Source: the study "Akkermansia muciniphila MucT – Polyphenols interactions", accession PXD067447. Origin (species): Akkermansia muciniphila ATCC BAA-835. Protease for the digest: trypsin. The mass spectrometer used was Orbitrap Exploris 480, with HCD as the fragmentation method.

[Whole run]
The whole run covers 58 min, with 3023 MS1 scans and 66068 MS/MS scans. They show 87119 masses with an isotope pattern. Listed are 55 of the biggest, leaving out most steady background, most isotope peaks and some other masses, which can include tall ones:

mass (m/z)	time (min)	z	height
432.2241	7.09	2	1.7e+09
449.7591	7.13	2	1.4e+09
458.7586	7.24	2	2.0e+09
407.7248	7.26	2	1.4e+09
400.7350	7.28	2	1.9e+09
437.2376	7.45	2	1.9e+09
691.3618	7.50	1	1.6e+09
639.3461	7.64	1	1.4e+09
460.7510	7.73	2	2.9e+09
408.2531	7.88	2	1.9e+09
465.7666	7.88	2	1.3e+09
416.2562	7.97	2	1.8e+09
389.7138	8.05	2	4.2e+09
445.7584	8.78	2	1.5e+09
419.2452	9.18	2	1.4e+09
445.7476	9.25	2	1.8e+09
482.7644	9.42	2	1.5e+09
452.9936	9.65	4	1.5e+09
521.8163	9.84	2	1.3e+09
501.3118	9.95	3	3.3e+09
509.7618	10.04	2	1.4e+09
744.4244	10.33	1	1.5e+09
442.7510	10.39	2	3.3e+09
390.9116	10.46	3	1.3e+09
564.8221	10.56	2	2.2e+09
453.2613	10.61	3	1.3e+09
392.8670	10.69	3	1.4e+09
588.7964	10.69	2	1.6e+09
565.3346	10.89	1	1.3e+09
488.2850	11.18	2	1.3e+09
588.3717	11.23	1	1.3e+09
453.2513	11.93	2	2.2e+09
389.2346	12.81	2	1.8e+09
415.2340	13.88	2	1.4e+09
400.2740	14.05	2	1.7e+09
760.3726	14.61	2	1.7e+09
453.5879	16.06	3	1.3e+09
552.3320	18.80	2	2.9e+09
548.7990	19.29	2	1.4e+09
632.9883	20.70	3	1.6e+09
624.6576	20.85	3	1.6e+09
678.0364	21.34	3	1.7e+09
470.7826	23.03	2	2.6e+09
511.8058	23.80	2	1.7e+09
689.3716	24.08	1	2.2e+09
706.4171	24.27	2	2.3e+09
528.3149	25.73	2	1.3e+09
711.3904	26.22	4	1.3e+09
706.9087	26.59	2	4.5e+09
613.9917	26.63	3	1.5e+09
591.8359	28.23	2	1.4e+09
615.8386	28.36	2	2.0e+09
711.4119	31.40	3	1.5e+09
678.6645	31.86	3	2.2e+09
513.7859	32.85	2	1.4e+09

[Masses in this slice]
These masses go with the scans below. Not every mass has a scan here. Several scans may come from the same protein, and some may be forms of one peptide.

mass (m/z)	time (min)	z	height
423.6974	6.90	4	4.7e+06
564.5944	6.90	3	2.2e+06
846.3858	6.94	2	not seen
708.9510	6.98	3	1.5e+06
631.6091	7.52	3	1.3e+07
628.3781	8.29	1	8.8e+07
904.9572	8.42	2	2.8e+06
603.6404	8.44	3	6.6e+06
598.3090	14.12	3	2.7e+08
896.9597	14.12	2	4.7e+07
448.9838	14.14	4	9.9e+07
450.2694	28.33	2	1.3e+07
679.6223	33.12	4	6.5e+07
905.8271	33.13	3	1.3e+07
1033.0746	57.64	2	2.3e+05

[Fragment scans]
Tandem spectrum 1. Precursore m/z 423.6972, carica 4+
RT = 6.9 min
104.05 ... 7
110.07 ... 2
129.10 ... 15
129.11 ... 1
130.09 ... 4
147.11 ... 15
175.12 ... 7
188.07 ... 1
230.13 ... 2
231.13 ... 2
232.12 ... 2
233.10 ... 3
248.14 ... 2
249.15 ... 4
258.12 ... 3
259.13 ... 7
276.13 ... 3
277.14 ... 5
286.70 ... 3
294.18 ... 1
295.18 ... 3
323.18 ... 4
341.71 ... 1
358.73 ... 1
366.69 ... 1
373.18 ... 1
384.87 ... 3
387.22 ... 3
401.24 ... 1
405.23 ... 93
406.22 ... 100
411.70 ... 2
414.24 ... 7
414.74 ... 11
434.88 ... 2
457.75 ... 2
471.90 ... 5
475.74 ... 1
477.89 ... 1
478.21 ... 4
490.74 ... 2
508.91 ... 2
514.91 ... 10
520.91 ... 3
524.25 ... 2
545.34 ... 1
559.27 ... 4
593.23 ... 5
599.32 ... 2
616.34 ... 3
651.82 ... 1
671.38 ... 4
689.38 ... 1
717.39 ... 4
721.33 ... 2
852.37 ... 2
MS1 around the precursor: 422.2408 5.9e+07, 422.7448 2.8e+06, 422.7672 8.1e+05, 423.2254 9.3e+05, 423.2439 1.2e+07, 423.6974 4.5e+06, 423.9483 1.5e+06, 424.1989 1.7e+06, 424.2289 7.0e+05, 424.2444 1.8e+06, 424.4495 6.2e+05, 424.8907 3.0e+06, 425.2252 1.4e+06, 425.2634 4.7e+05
Matched peaks: 175.12 is y(1), 478.21 is y(4), 593.23 is y(5), 721.33 is y(6), 852.37 is y(7), 490.74 is y(8)^2, 559.27 is y(9)^2, 373.18 is y(9)^3, 651.82 is y(11)^2, 434.88 is y(11)^3, 477.89 is y(12)^3, 520.91 is y(13)^3, 411.70 is b(7)-H2O^2, 233.10 is a(2), 104.05 is imm(M), 110.07 is imm(H), 129.11 is imm(R)
Potential peptides:
- MEEGKHKMKDACER 90%
From: Uncharacterized protein (Amuc_0883, B2UQI1)

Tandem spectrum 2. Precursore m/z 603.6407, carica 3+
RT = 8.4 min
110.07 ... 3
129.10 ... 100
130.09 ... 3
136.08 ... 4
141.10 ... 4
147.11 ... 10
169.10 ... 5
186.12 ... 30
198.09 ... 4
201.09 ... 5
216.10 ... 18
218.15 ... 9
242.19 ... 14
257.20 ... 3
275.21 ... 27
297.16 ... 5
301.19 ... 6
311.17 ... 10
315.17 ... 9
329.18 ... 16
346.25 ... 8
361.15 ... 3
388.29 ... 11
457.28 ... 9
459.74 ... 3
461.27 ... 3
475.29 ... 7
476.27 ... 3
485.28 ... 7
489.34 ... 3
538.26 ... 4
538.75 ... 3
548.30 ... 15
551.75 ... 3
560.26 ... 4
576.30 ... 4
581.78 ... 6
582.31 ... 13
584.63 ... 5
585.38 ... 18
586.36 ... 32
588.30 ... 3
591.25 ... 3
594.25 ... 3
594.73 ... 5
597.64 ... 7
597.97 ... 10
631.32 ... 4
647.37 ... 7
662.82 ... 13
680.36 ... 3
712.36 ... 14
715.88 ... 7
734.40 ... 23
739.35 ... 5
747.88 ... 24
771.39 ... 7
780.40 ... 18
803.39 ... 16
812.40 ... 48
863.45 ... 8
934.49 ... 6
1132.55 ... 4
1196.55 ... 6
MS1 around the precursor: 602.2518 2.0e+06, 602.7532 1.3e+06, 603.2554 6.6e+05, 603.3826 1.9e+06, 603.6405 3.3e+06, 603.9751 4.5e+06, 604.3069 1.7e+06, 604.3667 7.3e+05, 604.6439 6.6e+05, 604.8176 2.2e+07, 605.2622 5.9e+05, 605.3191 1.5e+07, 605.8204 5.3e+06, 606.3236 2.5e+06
Matched peaks: 147.11 is y(1), 218.15 is y(2), 346.25 is y(3), 461.27 is y(4), 548.30 is y(5), 647.37 is y(6), 734.40 is y(7), 863.45 is y(8), 934.49 is y(9), 1196.55 is y(11), 662.82 is y(12)^2, 712.36 is y(13)^2, 747.88 is y(14)^2, 812.40 is y(15)^2, 584.63 is y(16)^3, 186.12 is b(2), 315.17 is b(3), 485.28 is b(5), 538.26 is b(10)^2, 581.78 is b(11)^2, 129.10 is y(1)-H2O, 130.09 is y(1)-NH3, 1132.55 is y(11)-CH4SO, 680.36 is y(13)-CH4SO^2, 715.88 is y(14)-CH4SO^2, 780.40 is y(15)-CH4SO^2, 803.39 is y(15)-H2O^2, 169.10 is b(2)-NH3, 297.16 is b(3)-H2O, 457.28 is a(5), 582.31 is precursor-CH4SO^3, 597.64 is precursor-H2O^3, 597.97 is precursor-NH3^3, 201.09 is internal-EA, 311.17 is internal-KEA-H2O, 329.18 is internal-KEA
Potential peptides:
- GKEAVKDM[+15.9949]AESVSDKAK 99%
From: Uncharacterized protein (Amuc_0883, B2UQI1)

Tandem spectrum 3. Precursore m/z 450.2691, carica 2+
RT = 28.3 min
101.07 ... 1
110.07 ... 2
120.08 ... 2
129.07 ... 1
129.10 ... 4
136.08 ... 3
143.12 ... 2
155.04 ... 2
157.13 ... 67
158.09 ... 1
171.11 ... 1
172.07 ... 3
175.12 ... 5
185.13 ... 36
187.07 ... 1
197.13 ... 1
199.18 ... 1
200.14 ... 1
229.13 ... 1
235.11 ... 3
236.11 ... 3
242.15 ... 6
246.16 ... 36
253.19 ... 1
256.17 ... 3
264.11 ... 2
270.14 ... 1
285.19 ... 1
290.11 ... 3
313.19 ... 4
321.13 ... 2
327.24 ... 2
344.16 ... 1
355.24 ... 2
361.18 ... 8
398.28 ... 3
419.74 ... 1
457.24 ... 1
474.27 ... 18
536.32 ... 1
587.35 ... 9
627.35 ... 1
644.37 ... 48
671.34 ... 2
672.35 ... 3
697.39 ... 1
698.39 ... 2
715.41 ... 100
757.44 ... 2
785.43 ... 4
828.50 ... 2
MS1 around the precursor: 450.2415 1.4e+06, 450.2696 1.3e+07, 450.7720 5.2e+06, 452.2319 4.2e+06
Matched peaks: 175.12 is y(1), 246.16 is y(2), 361.18 is y(3), 474.27 is y(4), 587.35 is y(5), 644.37 is y(6), 715.41 is y(7), 828.50 is y(8), 185.13 is b(2), 256.17 is b(3), 313.19 is b(4), 158.09 is y(1)-NH3, 229.13 is y(2)-NH3, 344.16 is y(3)-NH3, 457.24 is y(4)-NH3, 627.35 is y(6)-NH3, 698.39 is y(7)-NH3, 157.13 is a(2), 285.19 is a(4), 101.07 is internal-AG-CO, 129.07 is internal-AG, 143.12 is internal-GL-CO, 171.11 is internal-GL, 187.07 is internal-DA, 242.15 is internal-LAG, 355.24 is internal-LAGL
Potential peptides:
- ALAGLLDAR 99%
From: CinA-like protein (Amuc_0430, B2UNF6)

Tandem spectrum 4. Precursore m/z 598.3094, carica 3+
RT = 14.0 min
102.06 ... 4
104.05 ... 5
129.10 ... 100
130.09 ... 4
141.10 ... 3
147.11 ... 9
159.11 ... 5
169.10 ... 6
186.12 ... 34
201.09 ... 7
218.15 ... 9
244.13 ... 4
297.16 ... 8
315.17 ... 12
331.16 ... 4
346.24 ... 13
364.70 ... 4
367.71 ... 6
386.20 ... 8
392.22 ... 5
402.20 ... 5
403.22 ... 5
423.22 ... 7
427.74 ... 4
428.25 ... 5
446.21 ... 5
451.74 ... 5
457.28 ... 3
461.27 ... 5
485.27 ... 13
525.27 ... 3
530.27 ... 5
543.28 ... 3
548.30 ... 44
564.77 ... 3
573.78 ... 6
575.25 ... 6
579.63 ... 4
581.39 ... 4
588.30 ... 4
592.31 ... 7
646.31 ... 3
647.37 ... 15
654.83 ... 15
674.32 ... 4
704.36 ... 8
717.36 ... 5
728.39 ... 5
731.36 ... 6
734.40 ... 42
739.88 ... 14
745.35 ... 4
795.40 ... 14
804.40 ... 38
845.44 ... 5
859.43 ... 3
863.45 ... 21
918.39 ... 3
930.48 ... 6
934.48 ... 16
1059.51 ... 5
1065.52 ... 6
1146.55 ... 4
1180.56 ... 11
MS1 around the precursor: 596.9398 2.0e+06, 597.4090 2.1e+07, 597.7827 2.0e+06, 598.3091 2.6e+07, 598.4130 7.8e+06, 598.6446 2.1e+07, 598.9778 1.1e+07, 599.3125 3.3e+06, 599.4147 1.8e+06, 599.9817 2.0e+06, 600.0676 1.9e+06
Relative to scan 2, this peptide measures about 15.99 Da lighter. The peaks in common include that scan's y(2), y(3), y(4), y(5), y(6), y(7), y(8) and y(9). Moved by the same mass, divided by the ion's charge: that scan's b(10)^2 to 530.27, b(11)^2 to 573.78, y(11) to 1180.56, y(12)^2 to 654.83, y(13)^2 to 704.36.
Matched peaks: 147.11 is y(1), 218.15 is y(2), 346.24 is y(3), 461.27 is y(4), 548.30 is y(5), 647.37 is y(6), 734.40 is y(7), 367.71 is y(7)^2, 863.45 is y(8), 934.48 is y(9), 1065.52 is y(10), 1180.56 is y(11), 654.83 is y(12)^2, 704.36 is y(13)^2, 739.88 is y(14)^2, 804.40 is y(15)^2, 186.12 is b(2), 315.17 is b(3), 386.20 is b(4), 485.27 is b(5), 728.39 is b(7), 364.70 is b(7)^2, 859.43 is b(8), 930.48 is b(9), 1059.51 is b(10), 530.27 is b(10)^2, 1146.55 is b(11), 573.78 is b(11)^2, 129.10 is y(1)-H2O, 130.09 is y(1)-NH3, 845.44 is y(8)-H2O, 423.22 is y(8)-H2O^2, 646.31 is y(12)-NH3^2, 731.36 is y(14)-NH3^2, 795.40 is y(15)-H2O^2, 169.10 is b(2)-NH3, 297.16 is b(3)-H2O, 564.77 is b(11)-H2O^2, 457.28 is a(5), 592.31 is precursor-H2O^3, 201.09 is internal-EA, 244.13 is internal-KD, 331.16 is internal-SDK, 402.20 is internal-SDKA, 446.21 is internal-KDMA, 102.06 is imm(E), 104.05 is imm(M)
Potential peptides:
- GKEAVKDMAESVSDKAK 99%
From: Uncharacterized protein (Amuc_0883, B2UQI1)

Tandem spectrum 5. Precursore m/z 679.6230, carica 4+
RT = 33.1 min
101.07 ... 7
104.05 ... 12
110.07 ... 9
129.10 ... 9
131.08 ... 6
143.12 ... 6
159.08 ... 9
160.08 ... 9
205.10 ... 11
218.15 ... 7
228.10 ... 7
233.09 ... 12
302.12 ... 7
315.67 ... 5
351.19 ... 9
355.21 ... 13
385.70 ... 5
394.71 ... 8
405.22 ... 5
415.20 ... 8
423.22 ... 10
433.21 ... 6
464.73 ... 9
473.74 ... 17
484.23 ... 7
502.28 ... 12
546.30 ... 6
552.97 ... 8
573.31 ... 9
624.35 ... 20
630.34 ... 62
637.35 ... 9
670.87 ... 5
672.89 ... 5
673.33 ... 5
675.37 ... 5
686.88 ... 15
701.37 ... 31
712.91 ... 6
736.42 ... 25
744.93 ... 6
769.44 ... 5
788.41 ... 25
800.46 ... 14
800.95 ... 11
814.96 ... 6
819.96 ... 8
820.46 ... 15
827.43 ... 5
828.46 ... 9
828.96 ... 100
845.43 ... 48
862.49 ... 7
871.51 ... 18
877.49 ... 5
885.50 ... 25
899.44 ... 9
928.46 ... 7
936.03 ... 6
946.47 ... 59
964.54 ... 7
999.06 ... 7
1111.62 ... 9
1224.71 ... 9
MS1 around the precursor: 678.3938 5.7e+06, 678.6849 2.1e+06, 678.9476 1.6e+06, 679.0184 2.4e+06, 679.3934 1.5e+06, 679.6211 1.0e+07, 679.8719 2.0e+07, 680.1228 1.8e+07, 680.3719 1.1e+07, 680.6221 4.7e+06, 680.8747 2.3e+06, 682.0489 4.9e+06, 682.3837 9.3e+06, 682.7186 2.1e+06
Matched peaks: 218.15 is y(2), 355.21 is y(3), 502.28 is y(4), 573.31 is y(5), 630.34 is y(6), 315.67 is y(6)^2, 701.37 is y(7), 351.19 is y(7)^2, 788.41 is y(8), 394.71 is y(8)^2, 845.43 is y(9), 423.22 is y(9)^2, 946.47 is y(10), 473.74 is y(10)^2, 828.46 is y(24)^3, 233.09 is b(2), 433.21 is b(4), 546.30 is b(5), 637.35 is b(11)^2, 686.88 is b(12)^2, 736.42 is b(13)^2, 828.96 is b(15)^2, 552.97 is b(15)^3, 885.50 is b(16)^2, 936.03 is b(17)^2, 624.35 is b(17)^3, 964.54 is b(18)^2, 129.10 is y(1)-H2O, 385.70 is y(8)-H2O^2, 928.46 is y(10)-H2O, 464.73 is y(10)-H2O^2, 302.12 is b(3)-H2O, 415.20 is b(4)-H2O, 819.96 is b(15)-H2O^2, 999.06 is b(19)-H2O^2, 205.10 is a(2), 405.22 is a(4), 675.37 is precursor-NH3^4, 131.08 is internal-TG-CO, 159.08 is internal-TG, 101.07 is imm(Q), 104.05 is imm(M), 110.07 is imm(H), 820.46 is b(15)-H2O^2 M+1
Potential peptides:
- MTSLIDKNTRLVVQGITGSAGAFHAK 99%
From: Succinate--CoA ligase [ADP-forming] subunit alpha (sucD, B2UMH4)

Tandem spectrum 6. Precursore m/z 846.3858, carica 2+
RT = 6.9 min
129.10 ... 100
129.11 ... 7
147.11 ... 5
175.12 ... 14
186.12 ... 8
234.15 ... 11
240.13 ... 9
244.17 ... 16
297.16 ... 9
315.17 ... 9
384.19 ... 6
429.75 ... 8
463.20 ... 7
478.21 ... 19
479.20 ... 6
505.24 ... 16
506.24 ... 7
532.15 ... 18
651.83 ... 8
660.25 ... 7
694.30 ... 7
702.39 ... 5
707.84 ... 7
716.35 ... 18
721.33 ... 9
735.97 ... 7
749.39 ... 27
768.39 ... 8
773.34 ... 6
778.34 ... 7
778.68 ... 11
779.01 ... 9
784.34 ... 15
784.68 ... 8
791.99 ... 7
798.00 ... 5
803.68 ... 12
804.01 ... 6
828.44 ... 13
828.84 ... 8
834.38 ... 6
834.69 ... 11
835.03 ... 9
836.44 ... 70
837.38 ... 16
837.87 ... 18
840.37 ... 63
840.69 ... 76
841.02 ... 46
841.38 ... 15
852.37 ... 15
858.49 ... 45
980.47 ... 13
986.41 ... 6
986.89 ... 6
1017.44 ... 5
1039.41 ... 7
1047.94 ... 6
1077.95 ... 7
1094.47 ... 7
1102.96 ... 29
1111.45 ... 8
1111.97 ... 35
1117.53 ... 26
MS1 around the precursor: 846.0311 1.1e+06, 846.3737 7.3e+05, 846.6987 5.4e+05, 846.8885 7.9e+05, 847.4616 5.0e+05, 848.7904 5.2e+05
Same neutral mass as scan 1, in a different charge state and at about the same time. Recurring here: that scan's y(1), y(4), y(6), y(7) and y(11)^2.
Matched peaks: 175.12 is y(1), 478.21 is y(4), 721.33 is y(6), 852.37 is y(7), 980.47 is y(8), 1117.53 is y(9), 651.83 is y(11)^2, 716.35 is y(12)^2, 707.84 is y(12)-NH3^2, 694.30 is b(6)-H2O, 837.38 is precursor-H2O^2, 837.87 is precursor-NH3^2, 129.11 is imm(R)
Potential peptides:
- MEEGKHKMKDACER 99%
From: Uncharacterized protein (Amuc_0883, B2UQI1)

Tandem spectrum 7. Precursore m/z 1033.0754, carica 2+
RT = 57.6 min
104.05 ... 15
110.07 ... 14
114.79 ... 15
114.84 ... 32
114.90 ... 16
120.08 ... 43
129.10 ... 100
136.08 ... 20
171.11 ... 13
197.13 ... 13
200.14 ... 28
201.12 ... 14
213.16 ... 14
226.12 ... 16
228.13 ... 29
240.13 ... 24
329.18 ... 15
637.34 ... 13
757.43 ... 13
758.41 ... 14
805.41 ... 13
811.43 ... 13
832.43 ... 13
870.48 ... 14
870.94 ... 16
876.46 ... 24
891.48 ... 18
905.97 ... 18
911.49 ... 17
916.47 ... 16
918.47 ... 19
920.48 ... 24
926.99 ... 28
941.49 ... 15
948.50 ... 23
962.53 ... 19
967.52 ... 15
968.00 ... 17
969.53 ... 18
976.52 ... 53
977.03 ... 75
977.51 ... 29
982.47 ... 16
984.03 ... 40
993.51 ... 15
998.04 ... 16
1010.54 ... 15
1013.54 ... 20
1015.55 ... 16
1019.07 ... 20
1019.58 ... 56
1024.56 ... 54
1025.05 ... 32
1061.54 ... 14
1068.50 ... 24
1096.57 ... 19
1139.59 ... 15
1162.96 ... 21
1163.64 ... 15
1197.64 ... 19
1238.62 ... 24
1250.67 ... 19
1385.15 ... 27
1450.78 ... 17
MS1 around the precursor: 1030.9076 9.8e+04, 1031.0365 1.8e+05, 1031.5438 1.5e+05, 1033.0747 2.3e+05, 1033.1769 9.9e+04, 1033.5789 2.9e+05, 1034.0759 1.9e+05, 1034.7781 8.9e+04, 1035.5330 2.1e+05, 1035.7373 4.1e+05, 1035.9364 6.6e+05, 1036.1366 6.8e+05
Matched peaks: -
Potential peptides: not identified

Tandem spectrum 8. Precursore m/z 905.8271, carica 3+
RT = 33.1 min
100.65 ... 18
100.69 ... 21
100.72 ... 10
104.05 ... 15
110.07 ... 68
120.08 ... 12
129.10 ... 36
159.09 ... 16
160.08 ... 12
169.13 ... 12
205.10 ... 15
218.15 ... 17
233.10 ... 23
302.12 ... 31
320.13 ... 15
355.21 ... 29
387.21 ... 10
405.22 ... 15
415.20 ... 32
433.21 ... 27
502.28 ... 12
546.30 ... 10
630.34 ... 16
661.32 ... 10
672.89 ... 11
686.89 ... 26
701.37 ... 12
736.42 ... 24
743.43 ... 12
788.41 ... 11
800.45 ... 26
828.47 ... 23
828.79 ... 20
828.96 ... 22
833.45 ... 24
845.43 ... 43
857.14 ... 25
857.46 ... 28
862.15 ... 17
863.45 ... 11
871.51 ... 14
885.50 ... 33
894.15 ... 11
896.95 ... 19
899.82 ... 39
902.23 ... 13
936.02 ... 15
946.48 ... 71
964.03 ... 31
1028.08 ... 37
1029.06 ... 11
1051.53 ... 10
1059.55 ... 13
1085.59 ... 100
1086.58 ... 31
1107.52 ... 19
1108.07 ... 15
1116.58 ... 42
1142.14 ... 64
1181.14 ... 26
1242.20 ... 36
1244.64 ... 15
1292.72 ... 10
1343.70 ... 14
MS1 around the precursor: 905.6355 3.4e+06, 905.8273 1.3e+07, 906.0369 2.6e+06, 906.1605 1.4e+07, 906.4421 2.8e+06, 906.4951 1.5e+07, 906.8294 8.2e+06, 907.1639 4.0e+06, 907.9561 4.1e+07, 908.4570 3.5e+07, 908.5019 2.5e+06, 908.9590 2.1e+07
The same neutral mass as scan 5, in a different charge state and at about the same time. Recurring here: that scan's y(2), y(3), y(4), y(6), y(7), y(8), y(9) and y(10).
Matched peaks: 218.15 is y(2), 355.21 is y(3), 502.28 is y(4), 630.34 is y(6), 701.37 is y(7), 788.41 is y(8), 845.43 is y(9), 946.48 is y(10), 1059.55 is y(11), 1116.58 is y(12), 1244.64 is y(13), 1343.70 is y(14), 964.03 is y(19)^2, 1028.08 is y(20)^2, 1085.59 is y(21)^2, 1142.14 is y(22)^2, 1242.20 is y(24)^2, 1292.72 is y(25)^2, 862.15 is y(25)^3, 233.10 is b(2), 320.13 is b(3), 433.21 is b(4), 546.30 is b(5), 661.32 is b(6), 686.89 is b(12)^2, 736.42 is b(13)^2, 800.45 is b(14)^2, 828.96 is b(15)^2, 885.50 is b(16)^2, 936.02 is b(17)^2, 1181.14 is b(23)^2, 129.10 is y(1)-H2O, 302.12 is b(3)-H2O, 415.20 is b(4)-H2O, 205.10 is a(2), 405.22 is a(4), 899.82 is precursor-H2O^3, 104.05 is imm(M), 110.07 is imm(H), 120.08 is imm(F)
Potential peptides:
- MTSLIDKNTRLVVQGITGSAGAFHAK 99%
From: Succinate--CoA ligase [ADP-forming] subunit alpha (sucD, B2UMH4)

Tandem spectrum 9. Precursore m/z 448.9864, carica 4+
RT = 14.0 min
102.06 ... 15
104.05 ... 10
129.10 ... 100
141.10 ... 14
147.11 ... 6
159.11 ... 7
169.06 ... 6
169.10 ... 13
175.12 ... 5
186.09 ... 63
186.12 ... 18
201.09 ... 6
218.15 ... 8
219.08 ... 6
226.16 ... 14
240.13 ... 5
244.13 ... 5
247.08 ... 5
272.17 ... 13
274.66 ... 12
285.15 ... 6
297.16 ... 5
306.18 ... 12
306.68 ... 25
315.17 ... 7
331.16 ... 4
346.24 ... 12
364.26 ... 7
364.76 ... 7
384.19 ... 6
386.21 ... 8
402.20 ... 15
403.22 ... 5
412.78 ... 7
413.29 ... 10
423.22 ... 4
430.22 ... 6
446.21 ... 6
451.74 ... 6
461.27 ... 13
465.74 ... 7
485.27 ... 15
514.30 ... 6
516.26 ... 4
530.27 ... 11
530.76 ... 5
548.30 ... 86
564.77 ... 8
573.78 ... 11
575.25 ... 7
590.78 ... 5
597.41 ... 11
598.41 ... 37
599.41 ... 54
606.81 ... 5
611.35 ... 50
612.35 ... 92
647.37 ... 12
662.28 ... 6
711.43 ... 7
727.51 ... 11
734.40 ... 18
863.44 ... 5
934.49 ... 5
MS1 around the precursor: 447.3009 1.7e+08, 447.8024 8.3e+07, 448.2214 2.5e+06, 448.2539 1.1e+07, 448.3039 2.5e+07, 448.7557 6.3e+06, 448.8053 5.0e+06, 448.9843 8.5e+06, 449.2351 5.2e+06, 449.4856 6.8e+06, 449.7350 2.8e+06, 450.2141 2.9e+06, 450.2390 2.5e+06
Same neutral mass as scan 4, in a different charge state and at about the same time. The peaks in common include that scan's y(2), y(3), y(4), y(5), y(6), y(7), y(8) and y(9).
Matched peaks: 147.11 is y(1), 218.15 is y(2), 346.24 is y(3), 461.27 is y(4), 548.30 is y(5), 274.66 is y(5)^2, 647.37 is y(6), 734.40 is y(7), 863.44 is y(8), 934.49 is y(9), 590.78 is y(11)^2, 186.12 is b(2), 315.17 is b(3), 386.21 is b(4), 485.27 is b(5), 430.22 is b(8)^2, 465.74 is b(9)^2, 573.78 is b(11)^2, 129.10 is y(1)-H2O, 423.22 is y(8)-H2O^2, 169.10 is b(2)-NH3, 297.16 is b(3)-H2O, 564.77 is b(11)-H2O^2, 331.16 is internal-SDK, 402.20 is internal-SDKA, 446.21 is internal-KDMA, 102.06 is imm(E), 104.05 is imm(M)
Potential peptides:
- GKEAVKDMAESVSDKAK 99%
From: Uncharacterized protein (Amuc_0883, B2UQI1)

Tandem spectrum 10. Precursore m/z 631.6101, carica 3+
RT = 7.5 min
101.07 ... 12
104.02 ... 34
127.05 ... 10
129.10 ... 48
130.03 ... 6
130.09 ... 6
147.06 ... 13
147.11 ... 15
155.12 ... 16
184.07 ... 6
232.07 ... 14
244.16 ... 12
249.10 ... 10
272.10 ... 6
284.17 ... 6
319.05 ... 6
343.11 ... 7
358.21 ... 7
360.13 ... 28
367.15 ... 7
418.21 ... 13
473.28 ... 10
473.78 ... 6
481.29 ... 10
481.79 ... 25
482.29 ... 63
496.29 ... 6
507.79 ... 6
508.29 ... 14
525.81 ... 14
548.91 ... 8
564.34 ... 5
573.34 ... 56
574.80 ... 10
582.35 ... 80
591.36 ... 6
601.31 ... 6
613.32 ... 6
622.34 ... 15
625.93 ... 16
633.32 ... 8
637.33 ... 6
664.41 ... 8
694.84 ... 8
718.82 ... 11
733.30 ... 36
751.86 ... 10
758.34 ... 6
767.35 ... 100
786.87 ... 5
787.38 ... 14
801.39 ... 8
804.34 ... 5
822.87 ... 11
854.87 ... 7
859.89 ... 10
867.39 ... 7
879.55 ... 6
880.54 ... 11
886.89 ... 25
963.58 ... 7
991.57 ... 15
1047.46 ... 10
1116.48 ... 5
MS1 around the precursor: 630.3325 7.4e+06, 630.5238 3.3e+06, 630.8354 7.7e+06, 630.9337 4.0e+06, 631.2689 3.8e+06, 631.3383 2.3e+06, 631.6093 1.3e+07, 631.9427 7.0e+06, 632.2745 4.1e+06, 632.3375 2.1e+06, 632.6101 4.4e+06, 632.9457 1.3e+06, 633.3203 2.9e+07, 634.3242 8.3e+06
Matched peaks: 147.11 is y(1), 284.17 is y(2), 601.31 is y(11)^2, 786.87 is y(15)^2, 129.10 is y(1)-H2O, 130.09 is y(1)-NH3, 625.93 is precursor-NH3^3
Potential peptides:
- GCGCANDAASGKMEEGKHK 60%
- something unlisted 40%
From: Uncharacterized protein (Amuc_0883, B2UQI1), if the peptide is right

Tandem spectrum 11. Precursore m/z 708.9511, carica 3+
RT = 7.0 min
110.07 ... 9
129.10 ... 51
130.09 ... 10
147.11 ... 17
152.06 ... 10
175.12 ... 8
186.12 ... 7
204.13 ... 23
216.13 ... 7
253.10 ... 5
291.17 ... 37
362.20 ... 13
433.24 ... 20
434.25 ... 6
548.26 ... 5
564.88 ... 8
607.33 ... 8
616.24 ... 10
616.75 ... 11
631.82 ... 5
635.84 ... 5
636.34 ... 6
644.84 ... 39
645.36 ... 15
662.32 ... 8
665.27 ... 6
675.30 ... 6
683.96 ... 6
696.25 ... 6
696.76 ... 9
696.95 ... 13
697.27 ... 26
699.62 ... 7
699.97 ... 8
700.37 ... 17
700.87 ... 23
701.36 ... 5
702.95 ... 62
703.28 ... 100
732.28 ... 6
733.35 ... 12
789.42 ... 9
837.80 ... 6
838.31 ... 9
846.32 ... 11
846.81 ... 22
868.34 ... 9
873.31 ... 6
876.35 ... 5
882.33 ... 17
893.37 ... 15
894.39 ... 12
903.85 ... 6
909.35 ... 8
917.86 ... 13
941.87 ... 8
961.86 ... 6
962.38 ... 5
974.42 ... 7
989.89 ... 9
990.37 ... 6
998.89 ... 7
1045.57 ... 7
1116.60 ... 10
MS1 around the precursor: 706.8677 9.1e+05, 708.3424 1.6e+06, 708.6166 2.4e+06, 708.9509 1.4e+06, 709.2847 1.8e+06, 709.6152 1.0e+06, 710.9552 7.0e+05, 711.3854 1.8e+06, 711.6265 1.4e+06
Matched peaks: 147.11 is y(1), 204.13 is y(2), 291.17 is y(3), 362.20 is y(4), 433.24 is y(5), 548.26 is y(6), 662.32 is y(7), 733.35 is y(8), 893.37 is y(10), 732.28 is b(14)^2, 846.81 is b(16)^2, 882.33 is b(17)^2, 129.10 is y(1)-H2O, 130.09 is y(1)-NH3, 186.12 is y(2)-H2O, 876.35 is y(10)-NH3, 837.80 is b(16)-H2O^2, 873.31 is b(17)-H2O^2, 702.95 is precursor-H2O^3, 703.28 is precursor-NH3^3, 216.13 is internal-SK, 253.10 is internal-DH, 110.07 is imm(H), 838.31 is b(16)-H2O^2 M+1
Potential peptides:
- CESKDHM[+15.9949]N[-17.0265]KGCGCANDAASGK 30%
- something unlisted 70%
From: Uncharacterized protein (Amuc_0883, B2UQI1), if the peptide is right

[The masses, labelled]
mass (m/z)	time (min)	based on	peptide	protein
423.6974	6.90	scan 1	MEEGKHKMKDACER	Uncharacterized protein (B2UQI1)
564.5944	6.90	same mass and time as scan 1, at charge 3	MEEGKHKMKDACER	Uncharacterized protein (B2UQI1)
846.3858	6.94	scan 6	MEEGKHKMKDACER	Uncharacterized protein (B2UQI1)
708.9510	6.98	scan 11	CESKDHM[+15.9949]N[-17.0265]KGCGCANDAASGK (only a guess)	Uncharacterized protein (B2UQI1), if the peptide is right
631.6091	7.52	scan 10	GCGCANDAASGKMEEGKHK (uncertain)	Uncharacterized protein (B2UQI1), if the peptide is right
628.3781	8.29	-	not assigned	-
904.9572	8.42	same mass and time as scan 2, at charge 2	GKEAVKDM[+15.9949]AESVSDKAK	Uncharacterized protein (B2UQI1)
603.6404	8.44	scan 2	GKEAVKDM[+15.9949]AESVSDKAK	Uncharacterized protein (B2UQI1)
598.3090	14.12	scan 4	GKEAVKDMAESVSDKAK	Uncharacterized protein (B2UQI1)
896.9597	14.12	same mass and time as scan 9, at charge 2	GKEAVKDMAESVSDKAK	Uncharacterized protein (B2UQI1)
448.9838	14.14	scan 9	GKEAVKDMAESVSDKAK	Uncharacterized protein (B2UQI1)
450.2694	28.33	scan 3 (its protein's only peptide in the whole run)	ALAGLLDAR	Amuc_0430 (rests on one peptide)
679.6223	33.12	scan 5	MTSLIDKNTRLVVQGITGSAGAFHAK	sucD
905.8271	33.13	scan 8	MTSLIDKNTRLVVQGITGSAGAFHAK	sucD
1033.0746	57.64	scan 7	not assigned	-

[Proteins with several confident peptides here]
- Scans 1, 2, 4, 6 and 9: 2 peptides of Uncharacterized protein (Amuc_0883, B2UQI1). These scans cover residues 23-53 of its 62 residues. Scans 10 and 11 may belong here too.